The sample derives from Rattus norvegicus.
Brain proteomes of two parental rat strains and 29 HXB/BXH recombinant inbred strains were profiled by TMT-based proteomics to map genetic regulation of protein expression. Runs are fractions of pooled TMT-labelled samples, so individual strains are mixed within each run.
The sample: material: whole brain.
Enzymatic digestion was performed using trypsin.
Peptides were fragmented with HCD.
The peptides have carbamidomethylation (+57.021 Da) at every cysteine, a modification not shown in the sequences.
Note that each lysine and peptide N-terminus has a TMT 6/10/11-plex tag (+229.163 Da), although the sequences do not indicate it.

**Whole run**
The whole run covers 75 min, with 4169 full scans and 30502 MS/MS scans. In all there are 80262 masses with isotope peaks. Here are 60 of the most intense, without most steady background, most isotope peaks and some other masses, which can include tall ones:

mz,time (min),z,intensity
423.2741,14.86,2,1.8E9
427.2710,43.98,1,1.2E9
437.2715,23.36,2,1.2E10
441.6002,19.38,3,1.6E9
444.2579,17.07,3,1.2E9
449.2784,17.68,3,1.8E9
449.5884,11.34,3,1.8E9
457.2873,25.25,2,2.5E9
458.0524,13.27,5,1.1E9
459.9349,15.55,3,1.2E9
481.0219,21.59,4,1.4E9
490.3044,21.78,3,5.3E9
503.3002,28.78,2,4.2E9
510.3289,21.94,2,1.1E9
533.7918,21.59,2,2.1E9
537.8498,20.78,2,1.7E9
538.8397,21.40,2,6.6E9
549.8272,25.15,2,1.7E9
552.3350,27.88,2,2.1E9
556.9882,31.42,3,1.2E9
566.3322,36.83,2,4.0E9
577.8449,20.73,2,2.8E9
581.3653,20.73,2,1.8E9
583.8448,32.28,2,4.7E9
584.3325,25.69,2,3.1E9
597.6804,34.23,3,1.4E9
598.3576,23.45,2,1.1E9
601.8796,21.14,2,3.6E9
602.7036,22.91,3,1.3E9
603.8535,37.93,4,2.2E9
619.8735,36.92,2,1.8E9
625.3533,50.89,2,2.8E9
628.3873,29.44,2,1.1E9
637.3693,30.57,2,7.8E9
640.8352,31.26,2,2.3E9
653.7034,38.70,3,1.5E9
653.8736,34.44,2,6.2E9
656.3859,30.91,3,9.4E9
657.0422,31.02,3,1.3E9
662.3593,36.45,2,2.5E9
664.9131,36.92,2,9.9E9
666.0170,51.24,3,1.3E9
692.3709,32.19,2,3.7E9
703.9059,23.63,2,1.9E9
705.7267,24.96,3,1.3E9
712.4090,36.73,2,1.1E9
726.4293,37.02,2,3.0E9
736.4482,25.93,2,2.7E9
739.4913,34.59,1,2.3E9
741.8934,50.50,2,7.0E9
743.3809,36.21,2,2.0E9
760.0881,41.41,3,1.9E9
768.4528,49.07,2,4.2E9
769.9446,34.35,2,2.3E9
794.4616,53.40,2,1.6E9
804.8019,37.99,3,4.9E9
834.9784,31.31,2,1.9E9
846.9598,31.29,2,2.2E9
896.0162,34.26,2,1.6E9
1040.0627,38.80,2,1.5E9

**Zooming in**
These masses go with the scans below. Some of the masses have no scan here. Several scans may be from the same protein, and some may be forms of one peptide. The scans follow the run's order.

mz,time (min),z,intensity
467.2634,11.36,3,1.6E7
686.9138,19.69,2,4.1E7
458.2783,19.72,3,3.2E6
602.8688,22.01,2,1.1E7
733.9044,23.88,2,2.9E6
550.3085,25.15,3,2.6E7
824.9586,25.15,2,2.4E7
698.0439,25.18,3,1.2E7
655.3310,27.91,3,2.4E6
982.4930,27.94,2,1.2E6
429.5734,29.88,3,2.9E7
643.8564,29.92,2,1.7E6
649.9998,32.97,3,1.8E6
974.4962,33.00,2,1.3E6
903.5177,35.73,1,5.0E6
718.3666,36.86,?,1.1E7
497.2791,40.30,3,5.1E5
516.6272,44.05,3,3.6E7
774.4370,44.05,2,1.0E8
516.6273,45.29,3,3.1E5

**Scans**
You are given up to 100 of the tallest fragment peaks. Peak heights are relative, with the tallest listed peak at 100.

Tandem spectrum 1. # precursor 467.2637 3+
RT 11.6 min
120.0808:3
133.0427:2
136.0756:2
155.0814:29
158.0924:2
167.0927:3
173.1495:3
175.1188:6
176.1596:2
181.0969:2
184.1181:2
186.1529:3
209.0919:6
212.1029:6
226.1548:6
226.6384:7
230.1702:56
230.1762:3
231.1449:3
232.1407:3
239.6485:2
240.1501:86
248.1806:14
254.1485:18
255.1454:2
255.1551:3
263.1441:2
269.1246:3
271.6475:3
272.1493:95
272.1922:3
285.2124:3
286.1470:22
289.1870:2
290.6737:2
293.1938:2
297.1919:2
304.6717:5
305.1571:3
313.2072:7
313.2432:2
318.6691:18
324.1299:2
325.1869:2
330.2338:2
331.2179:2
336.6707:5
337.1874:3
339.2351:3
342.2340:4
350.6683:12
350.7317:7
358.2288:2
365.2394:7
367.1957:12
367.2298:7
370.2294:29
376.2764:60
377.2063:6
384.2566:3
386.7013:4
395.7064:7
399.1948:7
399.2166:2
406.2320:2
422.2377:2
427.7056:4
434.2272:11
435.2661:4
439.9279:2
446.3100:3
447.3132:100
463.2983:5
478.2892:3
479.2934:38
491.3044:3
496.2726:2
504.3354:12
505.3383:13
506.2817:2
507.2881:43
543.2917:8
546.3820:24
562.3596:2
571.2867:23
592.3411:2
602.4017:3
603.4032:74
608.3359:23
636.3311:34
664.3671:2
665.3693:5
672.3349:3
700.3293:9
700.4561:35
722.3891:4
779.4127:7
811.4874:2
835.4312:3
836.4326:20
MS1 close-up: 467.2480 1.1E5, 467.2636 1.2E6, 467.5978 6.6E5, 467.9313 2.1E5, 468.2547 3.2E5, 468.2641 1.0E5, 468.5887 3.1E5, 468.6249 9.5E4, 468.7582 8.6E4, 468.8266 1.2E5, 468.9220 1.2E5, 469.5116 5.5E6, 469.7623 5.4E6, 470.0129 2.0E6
Match: M[+15.9949]GHEPGVAK, 99%
Protein: Claudin-11 (Cldn11, Q99P82)
Fragment annotation: 447.3132 y2 | 603.4032 y4 | 376.2764 y1 | 230.1702 whole tag | 507.2881 b3-64 | 700.4561 y5 | 636.3311 b4-64 | 370.2294 b2-64 | 546.3820 y3 | 571.2867 b3 | 286.1470 b3(2+) | 254.1485 internal PGV | 350.6683 b4(2+) | 434.2272 b2 | 700.3293 b4 | 543.2917 a3 | 350.7317 y5(2+) | 399.1948 b5(2+) | 377.2063 b1 | 427.7056 b6(2+) | 672.3349 a4 | 325.1869 internal PGVA | 324.1299 internal GHE | 811.4874 y6-18 | 406.2320 a2

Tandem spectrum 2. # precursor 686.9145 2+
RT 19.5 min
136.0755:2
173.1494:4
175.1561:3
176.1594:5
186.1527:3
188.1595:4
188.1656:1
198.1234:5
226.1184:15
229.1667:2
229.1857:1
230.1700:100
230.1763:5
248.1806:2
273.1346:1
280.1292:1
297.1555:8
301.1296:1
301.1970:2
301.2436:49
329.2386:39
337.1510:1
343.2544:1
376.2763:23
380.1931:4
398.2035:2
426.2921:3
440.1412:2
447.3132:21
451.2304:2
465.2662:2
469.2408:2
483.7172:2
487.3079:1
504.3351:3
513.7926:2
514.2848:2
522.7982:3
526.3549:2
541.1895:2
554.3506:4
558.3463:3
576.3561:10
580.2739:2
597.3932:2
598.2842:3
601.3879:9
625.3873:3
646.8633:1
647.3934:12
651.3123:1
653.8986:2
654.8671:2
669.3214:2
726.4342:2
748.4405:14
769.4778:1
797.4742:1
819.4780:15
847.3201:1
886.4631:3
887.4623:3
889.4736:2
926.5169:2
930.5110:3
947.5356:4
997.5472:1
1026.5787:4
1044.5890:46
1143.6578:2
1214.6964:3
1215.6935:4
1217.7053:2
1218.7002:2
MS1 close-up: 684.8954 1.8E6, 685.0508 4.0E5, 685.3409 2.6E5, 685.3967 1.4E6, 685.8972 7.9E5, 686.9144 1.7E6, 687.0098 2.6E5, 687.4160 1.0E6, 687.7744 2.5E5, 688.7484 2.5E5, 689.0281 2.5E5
Match: VPQATAEAK, 99%
Protein: Cell cycle exit and neuronal differentiation protein 1 (Cend1, Q5FVI4)
Fragment annotation: 230.1700 whole tag | 301.2436 a1 | 1044.5890 y8 | 329.2386 b1 | 376.2763 y1 | 447.3132 y2 | 819.4780 y6 | 226.1184 internal PQ | 748.4405 y5 | 647.3934 y4 | 576.3561 y3 | 297.1555 internal PQA | 198.1234 internal PQ-28 | 947.5356 y7 | 1026.5787 y8-18 | 554.3506 b3 | 930.5110 y7-17 | 522.7982 y8(2+) | 558.3463 y3-18 | 625.3873 b4 | 426.2921 b2 | 598.2842 internal PQATAE | 398.2035 internal PQAT | 926.5169 b7 | 597.3932 a4 | 726.4342 b5 | 526.3549 a3 | 513.7926 y8-18(2+) | 469.2408 internal PQATA | 514.2848 y8-17(2+) | 465.2662 y7-18(2+) | 797.4742 b6 | 997.5472 b8 | 769.4778 a6

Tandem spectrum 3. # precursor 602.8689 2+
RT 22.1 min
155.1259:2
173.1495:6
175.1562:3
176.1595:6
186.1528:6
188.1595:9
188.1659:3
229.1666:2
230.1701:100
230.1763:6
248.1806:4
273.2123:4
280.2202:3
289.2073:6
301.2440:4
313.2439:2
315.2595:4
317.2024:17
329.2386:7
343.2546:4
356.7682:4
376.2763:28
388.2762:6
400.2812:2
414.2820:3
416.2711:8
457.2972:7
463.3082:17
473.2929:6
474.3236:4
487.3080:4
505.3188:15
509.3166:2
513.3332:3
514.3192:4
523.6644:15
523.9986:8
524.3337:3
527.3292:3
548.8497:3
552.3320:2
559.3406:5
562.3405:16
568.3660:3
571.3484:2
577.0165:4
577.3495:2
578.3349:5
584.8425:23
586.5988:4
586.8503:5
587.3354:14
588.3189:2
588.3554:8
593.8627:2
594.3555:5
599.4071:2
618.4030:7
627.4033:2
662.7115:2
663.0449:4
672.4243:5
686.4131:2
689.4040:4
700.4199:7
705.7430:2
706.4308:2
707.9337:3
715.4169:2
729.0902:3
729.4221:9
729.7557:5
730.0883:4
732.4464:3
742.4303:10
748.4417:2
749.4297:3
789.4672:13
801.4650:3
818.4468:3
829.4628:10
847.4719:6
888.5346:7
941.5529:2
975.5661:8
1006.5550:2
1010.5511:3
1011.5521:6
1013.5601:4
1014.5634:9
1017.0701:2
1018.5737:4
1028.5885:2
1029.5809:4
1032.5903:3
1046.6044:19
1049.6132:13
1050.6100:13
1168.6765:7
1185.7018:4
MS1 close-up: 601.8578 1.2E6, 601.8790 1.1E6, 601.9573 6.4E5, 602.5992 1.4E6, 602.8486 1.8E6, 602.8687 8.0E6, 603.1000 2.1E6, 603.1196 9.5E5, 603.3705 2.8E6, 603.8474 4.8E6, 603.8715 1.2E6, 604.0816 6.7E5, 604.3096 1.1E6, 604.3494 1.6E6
Match: SVGNLEK, 99%
Protein: 4-galactosyl-N-acetylglucosaminide 3-alpha-L-fucosyltransferase 9 (Fut9, Q99JB3)
Fragment annotation: 230.1701 whole tag | 376.2763 y1 | 317.2024 b1 | 505.3188 y2 | 587.3354 b4 | 789.4672 y5 | 829.4628 b6 | 416.2711 b2 | 618.4030 y3 | 888.5346 y6 | 700.4199 b5 | 388.2762 a2 | 289.2073 a1 | 473.2929 b3 | 672.4243 a5 | 594.3555 p-17(2+) | 559.3406 a4 | 487.3080 y2-18 | 801.4650 a6 | 732.4464 y4 | 715.4169 y4-17 | 593.8627 p-18(2+)

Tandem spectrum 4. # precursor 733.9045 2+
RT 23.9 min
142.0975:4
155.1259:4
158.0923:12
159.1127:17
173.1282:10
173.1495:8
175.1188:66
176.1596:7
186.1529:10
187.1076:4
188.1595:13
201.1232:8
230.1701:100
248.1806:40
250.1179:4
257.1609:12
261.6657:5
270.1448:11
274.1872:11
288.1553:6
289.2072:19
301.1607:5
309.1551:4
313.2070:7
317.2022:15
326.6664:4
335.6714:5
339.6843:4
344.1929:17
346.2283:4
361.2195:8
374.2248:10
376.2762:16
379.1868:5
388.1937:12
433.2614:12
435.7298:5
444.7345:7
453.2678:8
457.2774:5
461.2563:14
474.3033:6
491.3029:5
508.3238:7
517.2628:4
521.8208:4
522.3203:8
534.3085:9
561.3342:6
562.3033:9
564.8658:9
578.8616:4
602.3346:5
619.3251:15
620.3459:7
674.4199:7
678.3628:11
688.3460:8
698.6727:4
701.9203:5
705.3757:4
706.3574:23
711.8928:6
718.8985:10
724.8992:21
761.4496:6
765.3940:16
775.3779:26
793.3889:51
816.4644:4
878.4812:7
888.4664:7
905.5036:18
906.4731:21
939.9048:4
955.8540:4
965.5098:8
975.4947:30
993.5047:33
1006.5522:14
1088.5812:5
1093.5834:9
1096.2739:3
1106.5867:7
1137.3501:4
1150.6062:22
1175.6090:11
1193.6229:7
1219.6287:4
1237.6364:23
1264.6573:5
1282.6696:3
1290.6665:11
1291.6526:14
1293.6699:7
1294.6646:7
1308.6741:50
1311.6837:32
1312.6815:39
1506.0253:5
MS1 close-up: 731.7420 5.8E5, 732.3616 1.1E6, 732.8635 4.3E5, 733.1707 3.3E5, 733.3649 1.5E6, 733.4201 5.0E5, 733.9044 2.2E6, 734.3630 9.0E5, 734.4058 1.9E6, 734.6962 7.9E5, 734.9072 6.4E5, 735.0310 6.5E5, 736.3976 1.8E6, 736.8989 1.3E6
Match: SGSTGSSLSISVR, 99%
Protein: ARFGEF family member 3 (Arfgef3, A0A8I5ZMK5)
Fragment annotation: 230.1701 whole tag | 175.1188 y1 | 793.3889 b7 | 993.5047 b9 | 975.4947 b9-18 | 775.3779 b7-18 | 706.3574 b6 | 1150.6062 y12 | 906.4731 b8 | 724.8992 p-18(2+) | 289.2072 a1 | 905.5036 y9 | 344.1929 y3-17 | 159.1127 internal SV-28 | 765.3940 a7 | 619.3251 b5 | 317.2022 b1 | 461.2563 b3 | 1006.5522 y10 | 158.0923 y1-17 | 433.2614 a3 | 257.1609 y2-17 | 270.1448 internal SSL-18 | 678.3628 a6 | 1175.6090 b11-18 | 274.1872 y2 | 374.2248 b2 | 173.1282 internal SL-28 | 534.3085 a4 | 1093.5834 y11 | 562.3033 b4 | 201.1232 internal SL | 361.2195 y3 | 688.3460 b6-18 | 965.5098 a9 | 1193.6229 b11 | 878.4812 a8 | 674.4199 y6 | 1106.5867 b10 | 888.4664 b8-18 | 288.1553 internal SSL | 474.3033 y4 | 761.4496 y7 | 561.3342 y5 | 457.2774 y4-17 | 1088.5812 b10-18 | 346.2283 a2 | 187.1076 internal SV

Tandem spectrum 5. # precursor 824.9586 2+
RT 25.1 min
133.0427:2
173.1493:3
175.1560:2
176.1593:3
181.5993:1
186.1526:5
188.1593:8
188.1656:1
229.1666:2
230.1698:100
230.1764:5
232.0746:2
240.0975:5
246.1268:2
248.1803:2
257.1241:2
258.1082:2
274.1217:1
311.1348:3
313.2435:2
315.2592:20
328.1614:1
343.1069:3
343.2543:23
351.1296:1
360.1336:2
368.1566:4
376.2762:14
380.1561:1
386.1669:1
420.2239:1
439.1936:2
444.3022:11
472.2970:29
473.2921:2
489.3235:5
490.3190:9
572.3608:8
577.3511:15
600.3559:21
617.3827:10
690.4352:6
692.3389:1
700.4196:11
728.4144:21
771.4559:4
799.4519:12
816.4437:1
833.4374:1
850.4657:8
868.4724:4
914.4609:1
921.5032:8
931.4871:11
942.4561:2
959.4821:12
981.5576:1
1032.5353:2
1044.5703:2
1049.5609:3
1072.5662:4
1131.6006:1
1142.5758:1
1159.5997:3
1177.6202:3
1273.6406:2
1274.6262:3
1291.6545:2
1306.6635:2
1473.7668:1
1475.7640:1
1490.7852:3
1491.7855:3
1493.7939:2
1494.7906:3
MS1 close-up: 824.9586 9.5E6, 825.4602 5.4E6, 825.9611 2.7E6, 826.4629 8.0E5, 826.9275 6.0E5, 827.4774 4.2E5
Match: LEQQACLSNK, 99%
Protein: SPARC/osteonectin, cwcv and kazal like domains proteoglycan 2 (Spock2, A0ABK0M3A9)
Fragment annotation: 230.1698 whole tag | 472.2970 b2 | 343.2543 b1 | 728.4144 b4 | 600.3559 b3 | 315.2592 a1 | 577.3511 y3 | 376.2762 y1 | 799.4519 b5 | 959.4821 b6 | 444.3022 a2 | 700.4196 a4 | 931.4871 a6 | 490.3190 y2 | 921.5032 y6 | 850.4657 y5 | 572.3608 a3 | 690.4352 y4 | 240.0975 internal EQ-18 | 771.4559 a5 | 1072.5662 b7 | 368.1566 internal EQQ-18 | 1049.5609 y7 | 1159.5997 b8 | 1177.6202 y8 | 1306.6635 y9 | 1044.5703 a7 | 246.1268 internal CL-28 | 473.2921 y2-17 | 942.4561 b6-17 | 257.1241 internal QQ | 1273.6406 b9 | 360.1336 internal QAC | 1032.5353 y7-17 | 258.1082 internal EQ | 232.0746 internal AC | 133.0427 imm. C(cam) | 328.1614 internal QQA | 816.4437 p-17(2+) | 274.1217 internal CL | 1142.5758 b8-17 | 386.1669 internal EQQ | 1131.6006 a8 | 833.4374 y5-17

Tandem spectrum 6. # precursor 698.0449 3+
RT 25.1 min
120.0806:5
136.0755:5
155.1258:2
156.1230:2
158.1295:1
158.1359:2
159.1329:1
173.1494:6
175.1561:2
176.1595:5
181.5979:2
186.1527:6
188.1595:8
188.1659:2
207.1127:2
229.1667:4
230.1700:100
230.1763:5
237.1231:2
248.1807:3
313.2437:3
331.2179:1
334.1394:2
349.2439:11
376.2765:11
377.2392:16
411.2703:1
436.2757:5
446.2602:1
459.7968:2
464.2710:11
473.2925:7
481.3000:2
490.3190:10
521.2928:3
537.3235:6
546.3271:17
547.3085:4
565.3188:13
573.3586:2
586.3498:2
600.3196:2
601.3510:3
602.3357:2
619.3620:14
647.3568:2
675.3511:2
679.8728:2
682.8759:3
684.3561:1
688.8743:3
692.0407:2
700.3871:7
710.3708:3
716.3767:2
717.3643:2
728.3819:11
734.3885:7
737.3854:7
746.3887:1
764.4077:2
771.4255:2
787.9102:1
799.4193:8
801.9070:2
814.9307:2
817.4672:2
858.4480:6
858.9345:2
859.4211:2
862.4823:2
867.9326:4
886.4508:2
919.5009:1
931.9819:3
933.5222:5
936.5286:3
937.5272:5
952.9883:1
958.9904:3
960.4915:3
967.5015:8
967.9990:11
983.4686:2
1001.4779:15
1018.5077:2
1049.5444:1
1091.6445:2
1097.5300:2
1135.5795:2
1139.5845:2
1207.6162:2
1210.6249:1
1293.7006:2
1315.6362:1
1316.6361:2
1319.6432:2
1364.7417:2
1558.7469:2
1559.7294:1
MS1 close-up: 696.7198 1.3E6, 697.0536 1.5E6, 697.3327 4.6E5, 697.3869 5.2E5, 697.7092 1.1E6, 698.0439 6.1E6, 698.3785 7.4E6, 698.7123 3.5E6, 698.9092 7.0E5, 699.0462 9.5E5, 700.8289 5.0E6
Match: FSTYASDKDENK, 99%
Protein: Zinc finger CCCH domain-containing protein 15 (Zc3h15, Q6U6G5)
Fragment annotation: 230.1700 whole tag | 546.3271 y5(2+) | 377.2392 b1 | 1001.4779 b7 | 619.3620 y3 | 565.3188 b3 | 376.2765 y1 | 728.3819 b4 | 349.2439 a1 | 464.2710 b2 | 490.3190 y2 | 799.4193 b5 | 700.3871 a4 | 737.3854 b9(2+) | 734.3885 y4 | 473.2925 y2-17 | 858.4480 y11(2+) | 537.3235 a3 | 120.0806 imm. F | 136.0755 imm. Y | 436.2757 a2 | 547.3085 b3-18 | 682.8759 y8(2+) | 601.3510 y3-18 | 710.3708 b4-18 | 764.4077 y9(2+) | 717.3643 y4-17 | 886.4508 b6 | 647.3568 y7(2+) | 675.3511 internal SDKD | 602.3357 y3-17 | 858.9345 b11(2+) | 771.4255 a5 | 983.4686 b7-18 | 679.8728 b8(2+) | 801.9070 b10(2+) | 716.3767 y4-18 | 692.0407 p-18(3+) | 1364.7417 y8 | 1091.6445 y5 | 1293.7006 y7 | 814.9307 y10(2+) | 446.2602 b2-18

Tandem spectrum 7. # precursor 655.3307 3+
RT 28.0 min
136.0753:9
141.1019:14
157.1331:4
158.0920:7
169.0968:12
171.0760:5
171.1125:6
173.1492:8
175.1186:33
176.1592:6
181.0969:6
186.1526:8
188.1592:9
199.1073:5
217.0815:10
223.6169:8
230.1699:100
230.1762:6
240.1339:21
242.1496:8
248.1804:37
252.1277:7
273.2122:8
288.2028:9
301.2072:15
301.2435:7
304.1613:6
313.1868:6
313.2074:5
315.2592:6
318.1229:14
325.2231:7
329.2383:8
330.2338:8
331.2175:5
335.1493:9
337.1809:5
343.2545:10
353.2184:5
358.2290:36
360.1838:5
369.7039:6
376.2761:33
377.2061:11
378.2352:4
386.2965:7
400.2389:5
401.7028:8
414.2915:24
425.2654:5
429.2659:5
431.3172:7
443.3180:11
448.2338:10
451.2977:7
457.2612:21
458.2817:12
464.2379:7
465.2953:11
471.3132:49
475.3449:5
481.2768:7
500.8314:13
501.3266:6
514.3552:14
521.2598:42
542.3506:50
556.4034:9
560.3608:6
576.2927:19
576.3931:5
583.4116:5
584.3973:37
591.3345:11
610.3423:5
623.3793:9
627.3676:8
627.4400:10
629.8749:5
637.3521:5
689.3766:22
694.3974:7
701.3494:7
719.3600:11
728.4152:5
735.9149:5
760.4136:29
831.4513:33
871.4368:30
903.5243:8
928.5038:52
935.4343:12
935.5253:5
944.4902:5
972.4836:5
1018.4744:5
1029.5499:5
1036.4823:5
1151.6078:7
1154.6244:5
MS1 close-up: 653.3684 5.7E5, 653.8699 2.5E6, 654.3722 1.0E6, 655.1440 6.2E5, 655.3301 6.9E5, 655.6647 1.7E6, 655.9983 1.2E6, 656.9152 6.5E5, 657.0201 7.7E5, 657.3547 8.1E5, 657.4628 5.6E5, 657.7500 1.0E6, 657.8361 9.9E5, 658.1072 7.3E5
Match: M[+15.9949]SGPTTDTPAAIQICR, 99%
Protein: Isoform 1 of Cytosolic acyl coenzyme A thioester hydrolase (Acot7, Q64559-1) (or a close relative)
Fragment annotation: 230.1699 whole tag | 928.5038 y8 | 521.2598 b3 | 831.4513 y7 | 175.1186 y1 | 871.4368 b7-64 | 760.4136 y6 | 689.3766 y5 | 240.1339 internal PAA | 457.2612 b3-64 | 576.2927 y4 | 318.1229 y2-17 | 935.4343 b7 | 719.3600 b5 | 377.2061 b1 | 448.2338 y3 | 335.1493 y2 | 481.2768 internal PAAIQ | 464.2379 b2 | 158.0920 y1-17 | 701.3494 b5-18 | 313.1868 internal AIQ | 1029.5499 y9 | 353.2184 internal PAAI | 400.2389 b2-64 | 972.4836 b8-64 | 1018.4744 b8-18 | 1036.4823 b8

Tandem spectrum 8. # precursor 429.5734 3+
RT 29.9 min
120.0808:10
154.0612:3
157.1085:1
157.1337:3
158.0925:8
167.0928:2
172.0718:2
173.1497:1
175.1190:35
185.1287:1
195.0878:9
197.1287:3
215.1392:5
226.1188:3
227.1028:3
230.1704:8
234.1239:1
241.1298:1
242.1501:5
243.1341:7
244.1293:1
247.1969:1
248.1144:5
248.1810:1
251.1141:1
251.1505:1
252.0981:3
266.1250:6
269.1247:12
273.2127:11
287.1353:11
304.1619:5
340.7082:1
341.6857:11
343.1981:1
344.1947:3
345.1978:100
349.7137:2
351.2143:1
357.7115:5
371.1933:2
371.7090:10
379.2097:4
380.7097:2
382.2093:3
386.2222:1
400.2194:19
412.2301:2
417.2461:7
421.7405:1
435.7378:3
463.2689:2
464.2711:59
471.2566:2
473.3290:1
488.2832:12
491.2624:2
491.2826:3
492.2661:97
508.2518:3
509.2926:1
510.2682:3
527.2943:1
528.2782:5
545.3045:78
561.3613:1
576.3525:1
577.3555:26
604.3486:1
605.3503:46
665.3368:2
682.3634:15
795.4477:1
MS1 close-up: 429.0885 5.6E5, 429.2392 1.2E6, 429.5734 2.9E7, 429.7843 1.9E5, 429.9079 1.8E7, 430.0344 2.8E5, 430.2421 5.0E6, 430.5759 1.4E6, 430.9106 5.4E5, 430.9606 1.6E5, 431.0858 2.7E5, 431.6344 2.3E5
Match: DFLHGALER, 99%
Protein: Protein unc-13 homolog A (Unc13a, Q62768)
Fragment annotation: 345.1978 b1 | 492.2661 b2 | 545.3045 y5 | 464.2711 a2 | 605.3503 b3 | 175.1190 y1 | 577.3555 a3 | 400.2194 b5(2+) | 682.3634 y6 | 488.2832 y4 | 287.1353 y2-17 | 341.6857 y6(2+) | 120.0808 imm. F | 371.7090 b4(2+) | 195.0878 internal HG | 230.1704 whole tag | 158.0925 y1-17 | 243.1341 internal LE | 417.2461 y3 | 266.1250 internal HGA | 215.1392 internal LE-28 | 242.1501 internal GAL | 528.2782 y5-17 | 304.1619 y2 | 379.2097 internal LHGA | 435.7378 b6(2+) | 157.1337 internal AL-28 | 167.0928 internal HG-28 | 371.1933 internal GALE | 665.3368 y6-17 | 471.2566 y4-17 | 795.4477 y7 | 527.2943 y5-18 | 251.1505 internal LH | 185.1287 internal AL | 157.1085 y1-18

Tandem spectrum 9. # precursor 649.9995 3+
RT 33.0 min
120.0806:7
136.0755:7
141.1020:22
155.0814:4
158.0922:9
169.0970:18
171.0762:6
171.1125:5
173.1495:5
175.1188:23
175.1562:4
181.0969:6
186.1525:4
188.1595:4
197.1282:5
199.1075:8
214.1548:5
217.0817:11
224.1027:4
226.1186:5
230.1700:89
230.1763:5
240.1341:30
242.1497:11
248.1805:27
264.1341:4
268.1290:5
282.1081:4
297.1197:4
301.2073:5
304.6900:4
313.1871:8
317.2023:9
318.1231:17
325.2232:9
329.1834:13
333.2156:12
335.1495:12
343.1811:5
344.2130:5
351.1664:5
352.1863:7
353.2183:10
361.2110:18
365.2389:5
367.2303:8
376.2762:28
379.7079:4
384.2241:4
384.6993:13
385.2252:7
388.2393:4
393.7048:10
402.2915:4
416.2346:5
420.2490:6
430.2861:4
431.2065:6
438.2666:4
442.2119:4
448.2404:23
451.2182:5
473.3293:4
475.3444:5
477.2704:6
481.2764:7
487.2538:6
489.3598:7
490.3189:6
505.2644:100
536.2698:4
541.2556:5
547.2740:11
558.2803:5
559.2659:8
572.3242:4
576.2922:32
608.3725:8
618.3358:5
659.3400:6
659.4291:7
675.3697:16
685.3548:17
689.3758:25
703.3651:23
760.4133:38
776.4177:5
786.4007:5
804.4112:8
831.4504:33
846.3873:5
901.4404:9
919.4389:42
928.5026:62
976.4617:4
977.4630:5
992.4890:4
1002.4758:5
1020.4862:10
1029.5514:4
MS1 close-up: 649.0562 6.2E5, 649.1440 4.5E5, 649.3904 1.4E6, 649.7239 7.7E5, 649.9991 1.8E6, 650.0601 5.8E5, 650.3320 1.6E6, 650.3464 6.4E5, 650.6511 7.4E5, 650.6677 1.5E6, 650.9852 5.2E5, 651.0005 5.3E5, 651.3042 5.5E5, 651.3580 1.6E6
Against scan 7, the neutral mass is about 15.99 Da lighter. Recurring here: that scan's y1, y2, y4, y5, y6, y7, y8 and y9. Shifted by that mass: that scan's b1 to 361.2110, b2 to 448.2404, b3 to 505.2644, b5 to 703.3651, b7 to 919.4389.
Match: MSGPTTDTPAAIQICR, 99%
Protein: Isoform 1 of Cytosolic acyl coenzyme A thioester hydrolase (Acot7, Q64559-1) (or a close relative)
Fragment annotation: 505.2644 b3 | 230.1700 whole tag | 928.5026 y8 | 919.4389 b7 | 760.4133 y6 | 831.4504 y7 | 576.2922 y4 | 240.1341 internal PAA | 689.3758 y5 | 175.1188 y1 | 703.3651 b5 | 448.2404 b2 | 141.1020 internal PA-28 | 169.0970 internal PA | 361.2110 b1 | 318.1231 y2-17 | 685.3548 b5-18 | 675.3697 a5 | 335.1495 y2 | 333.2156 a1 | 217.0817 internal TD | 242.1497 internal IQ | 1020.4862 b8 | 353.2183 internal PAAI | 158.0922 y1-17 | 559.2659 y4-17 | 199.1075 internal PT | 804.4112 b6 | 313.1871 internal AIQ | 481.2764 internal PAAIQ | 487.2538 b3-18 | 431.2065 y3-17 | 477.2704 a3 | 420.2490 a2 | 181.0969 internal PT-18 | 171.1125 internal PT-28 | 1002.4758 b8-18 | 558.2803 y4-18 | 214.1548 internal IQ-28 | 776.4177 a6 | 786.4007 b6-18 | 992.4890 a8 | 1029.5514 y9 | 155.0814 internal GP | 384.2241 internal AAIQ

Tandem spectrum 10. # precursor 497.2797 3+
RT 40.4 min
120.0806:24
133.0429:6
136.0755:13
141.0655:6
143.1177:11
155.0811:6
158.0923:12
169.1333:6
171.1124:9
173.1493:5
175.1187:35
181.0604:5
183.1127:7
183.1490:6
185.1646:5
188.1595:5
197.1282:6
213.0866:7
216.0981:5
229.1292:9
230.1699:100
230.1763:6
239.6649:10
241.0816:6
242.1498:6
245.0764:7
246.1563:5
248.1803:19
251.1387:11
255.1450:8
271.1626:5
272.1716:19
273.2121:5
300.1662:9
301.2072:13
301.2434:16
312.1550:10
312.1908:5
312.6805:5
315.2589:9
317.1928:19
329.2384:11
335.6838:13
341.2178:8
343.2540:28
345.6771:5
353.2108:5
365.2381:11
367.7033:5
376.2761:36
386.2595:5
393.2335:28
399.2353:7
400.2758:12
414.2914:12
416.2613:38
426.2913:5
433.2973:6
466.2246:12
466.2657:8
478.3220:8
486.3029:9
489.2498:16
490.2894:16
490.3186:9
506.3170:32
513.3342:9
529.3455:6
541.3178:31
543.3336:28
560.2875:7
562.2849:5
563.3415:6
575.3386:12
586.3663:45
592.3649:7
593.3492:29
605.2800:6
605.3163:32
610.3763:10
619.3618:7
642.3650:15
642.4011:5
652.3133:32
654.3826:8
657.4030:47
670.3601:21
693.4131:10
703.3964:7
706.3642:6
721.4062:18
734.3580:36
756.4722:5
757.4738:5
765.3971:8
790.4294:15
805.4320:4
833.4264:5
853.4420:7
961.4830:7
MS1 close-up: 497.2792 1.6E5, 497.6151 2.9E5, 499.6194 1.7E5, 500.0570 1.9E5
Match: LM[+15.9949]DEVAGIVAAR, 99%
Protein: Isoform 1 of Cytosolic acyl coenzyme A thioester hydrolase (Acot7, Q64559-1) (or a close relative)
Fragment annotation: 230.1699 whole tag | 657.4030 y7 | 586.3663 y6 | 416.2613 y4 | 734.3580 b4 | 175.1187 y1 | 605.3163 b3 | 541.3178 b3-64 | 343.2540 b1 | 670.3601 b4-64 | 317.1928 y3 | 490.2894 b2 | 158.0923 y1-17 | 315.2589 a1 | 229.1292 y2-17 | 300.1662 y3-17 | 341.2178 internal VAGI | 961.4830 b7 | 399.2353 y4-17 | 706.3642 a4 | 242.1498 internal AGI | 529.3455 y5 | 426.2913 b2-64 | 833.4264 b5 | 756.4722 y8 | 246.1563 y2 | 805.4320 a5

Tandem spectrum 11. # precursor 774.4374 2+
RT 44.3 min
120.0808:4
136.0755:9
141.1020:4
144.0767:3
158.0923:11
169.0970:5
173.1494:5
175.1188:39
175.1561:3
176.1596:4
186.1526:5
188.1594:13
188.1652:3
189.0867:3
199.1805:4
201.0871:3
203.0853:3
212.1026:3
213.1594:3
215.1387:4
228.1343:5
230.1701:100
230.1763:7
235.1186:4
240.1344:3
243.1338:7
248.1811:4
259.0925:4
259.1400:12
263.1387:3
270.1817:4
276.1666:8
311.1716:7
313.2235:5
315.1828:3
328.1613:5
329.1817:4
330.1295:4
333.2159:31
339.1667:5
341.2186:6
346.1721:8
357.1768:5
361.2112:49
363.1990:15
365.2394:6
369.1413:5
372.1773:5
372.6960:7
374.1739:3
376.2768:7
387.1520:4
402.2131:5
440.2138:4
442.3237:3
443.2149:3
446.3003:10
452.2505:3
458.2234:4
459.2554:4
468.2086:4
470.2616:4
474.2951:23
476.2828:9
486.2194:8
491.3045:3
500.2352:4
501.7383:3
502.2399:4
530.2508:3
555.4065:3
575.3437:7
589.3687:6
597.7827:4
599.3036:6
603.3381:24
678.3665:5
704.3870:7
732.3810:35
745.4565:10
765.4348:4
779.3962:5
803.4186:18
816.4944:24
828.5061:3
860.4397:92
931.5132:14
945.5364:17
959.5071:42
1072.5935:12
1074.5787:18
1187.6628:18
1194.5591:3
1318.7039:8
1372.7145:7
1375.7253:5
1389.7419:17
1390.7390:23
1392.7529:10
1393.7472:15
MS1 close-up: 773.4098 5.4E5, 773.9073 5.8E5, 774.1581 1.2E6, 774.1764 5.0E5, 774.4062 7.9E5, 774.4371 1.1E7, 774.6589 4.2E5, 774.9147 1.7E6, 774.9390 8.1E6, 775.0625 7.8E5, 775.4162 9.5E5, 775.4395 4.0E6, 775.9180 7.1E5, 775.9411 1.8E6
Match: MIEEAGVIISTR, 99%
Protein: Isoform 1 of Cytosolic acyl coenzyme A thioester hydrolase (Acot7, Q64559-1) (or a close relative)
Fragment annotation: 230.1701 whole tag | 860.4397 b6 | 361.2112 b1 | 959.5071 b7 | 175.1188 y1 | 732.3810 b4 | 333.2159 a1 | 816.4944 y8 | 603.3381 b3 | 474.2951 b2 | 1074.5787 y10 | 1187.6628 y11 | 803.4186 b5 | 945.5364 y9 | 363.1990 y3 | 931.5132 a7 | 259.1400 y2-17 | 1072.5935 b8 | 158.0923 y1-17 | 446.3003 a2 | 745.4565 y7 | 476.2828 y4 | 276.1666 y2 | 346.1721 y3-17 | 575.3437 a3 | 243.1338 internal IE | 704.3870 a4 | 341.2186 internal AGVI | 589.3687 y5 | 357.1768 internal EAGV | 372.1773 internal IEE | 228.1343 internal AGV | 259.0925 internal EE | 387.1520 internal EEAG | 330.1295 internal EEA | 270.1817 internal GVI | 459.2554 y4-17 | 215.1387 internal IE-28 | 765.4348 p-18(2+) | 189.0867 internal ST | 443.2149 internal IEEA | 213.1594 internal VI | 201.0871 internal EA

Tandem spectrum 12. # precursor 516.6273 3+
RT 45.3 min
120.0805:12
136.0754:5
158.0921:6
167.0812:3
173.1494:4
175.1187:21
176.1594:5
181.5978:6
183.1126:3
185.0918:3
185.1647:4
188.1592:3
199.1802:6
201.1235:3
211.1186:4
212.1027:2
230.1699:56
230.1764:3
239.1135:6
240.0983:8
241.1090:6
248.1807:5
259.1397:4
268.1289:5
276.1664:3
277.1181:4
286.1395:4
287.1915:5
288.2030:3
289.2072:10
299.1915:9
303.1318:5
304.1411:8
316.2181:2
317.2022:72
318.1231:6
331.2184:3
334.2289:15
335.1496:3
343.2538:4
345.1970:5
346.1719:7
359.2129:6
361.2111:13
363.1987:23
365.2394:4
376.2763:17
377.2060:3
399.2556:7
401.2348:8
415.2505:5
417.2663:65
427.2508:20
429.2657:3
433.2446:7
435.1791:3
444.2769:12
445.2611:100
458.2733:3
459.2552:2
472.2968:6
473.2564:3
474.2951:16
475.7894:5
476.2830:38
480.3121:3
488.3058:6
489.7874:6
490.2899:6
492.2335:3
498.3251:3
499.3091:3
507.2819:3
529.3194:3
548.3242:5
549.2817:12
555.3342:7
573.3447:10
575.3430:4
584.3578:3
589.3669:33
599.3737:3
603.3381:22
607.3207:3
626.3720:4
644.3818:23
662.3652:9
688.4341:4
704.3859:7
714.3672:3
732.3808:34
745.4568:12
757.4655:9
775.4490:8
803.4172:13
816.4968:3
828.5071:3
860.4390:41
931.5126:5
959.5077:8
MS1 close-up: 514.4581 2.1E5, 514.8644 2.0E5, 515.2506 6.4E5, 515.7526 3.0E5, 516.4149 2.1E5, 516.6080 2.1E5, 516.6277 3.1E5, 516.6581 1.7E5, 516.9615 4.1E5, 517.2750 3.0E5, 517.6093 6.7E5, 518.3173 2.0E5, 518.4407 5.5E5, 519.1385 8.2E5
Same neutral mass as scan 11, in a different charge state. Recurring here: that scan's b7, y1, y2, y3, y4, y5, y7 and y8.
Match: MIEEAGVIISTR, 99%
Protein: Isoform 1 of Cytosolic acyl coenzyme A thioester hydrolase (Acot7, Q64559-1) (or a close relative)
Fragment annotation: 230.1699 whole tag | 860.4390 b6 | 476.2830 y4 | 732.3808 b4 | 589.3669 y5 | 363.1987 y3 | 603.3381 b3 | 175.1187 y1 | 474.2951 b2 | 803.4172 b5 | 361.2111 b1 | 745.4568 y7 | 959.5077 b7 | 346.1719 y3-17 | 704.3859 a4 | 158.0921 y1-17 | 931.5126 a7 | 575.3430 a3 | 688.4341 y6 | 259.1397 y2-17 | 276.1664 y2 | 714.3672 b4-18 | 816.4968 y8 | 458.2733 y4-18 | 459.2552 y4-17

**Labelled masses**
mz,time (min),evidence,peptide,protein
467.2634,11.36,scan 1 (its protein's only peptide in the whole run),M[+15.9949]GHEPGVAK,Cldn11 (rests on one peptide)
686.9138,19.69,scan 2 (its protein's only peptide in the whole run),VPQATAEAK,Cend1 (rests on one peptide)
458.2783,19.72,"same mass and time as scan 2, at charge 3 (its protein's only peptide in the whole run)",VPQATAEAK,Cend1 (rests on one peptide)
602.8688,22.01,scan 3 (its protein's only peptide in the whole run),SVGNLEK,Fut9 (rests on one peptide)
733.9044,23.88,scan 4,SGSTGSSLSISVR,Arfgef3
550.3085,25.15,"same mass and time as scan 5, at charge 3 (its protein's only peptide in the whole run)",LEQQACLSNK,Spock2 (rests on one peptide)
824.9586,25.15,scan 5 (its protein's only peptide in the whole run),LEQQACLSNK,Spock2 (rests on one peptide)
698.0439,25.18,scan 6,FSTYASDKDENK,Zc3h15
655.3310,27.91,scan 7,M[+15.9949]SGPTTDTPAAIQICR,Acot7 (or a close relative)
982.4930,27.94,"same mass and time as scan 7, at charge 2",M[+15.9949]SGPTTDTPAAIQICR,Acot7 (or a close relative)
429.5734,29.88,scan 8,DFLHGALER,Unc13a
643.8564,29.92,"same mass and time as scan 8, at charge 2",DFLHGALER,Unc13a
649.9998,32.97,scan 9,MSGPTTDTPAAIQICR,Acot7 (or a close relative)
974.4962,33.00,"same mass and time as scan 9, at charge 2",MSGPTTDTPAAIQICR,Acot7 (or a close relative)
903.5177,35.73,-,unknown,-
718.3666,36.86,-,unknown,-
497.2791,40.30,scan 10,LM[+15.9949]DEVAGIVAAR,Acot7 (or a close relative)
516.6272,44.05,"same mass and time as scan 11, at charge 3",MIEEAGVIISTR,Acot7 (or a close relative)
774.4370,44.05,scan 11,MIEEAGVIISTR,Acot7 (or a close relative)
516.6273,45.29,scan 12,MIEEAGVIISTR,Acot7 (or a close relative)

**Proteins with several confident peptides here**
- Scans 7, 9, 10, 11 and 12: 3 peptides of Isoform 1 of Cytosolic acyl coenzyme A thioester hydrolase (Acot7, Q64559-1). These scans cover residues 1-16, 37-48 and 211-222 of its 338 residues. Each could also come from a close relative.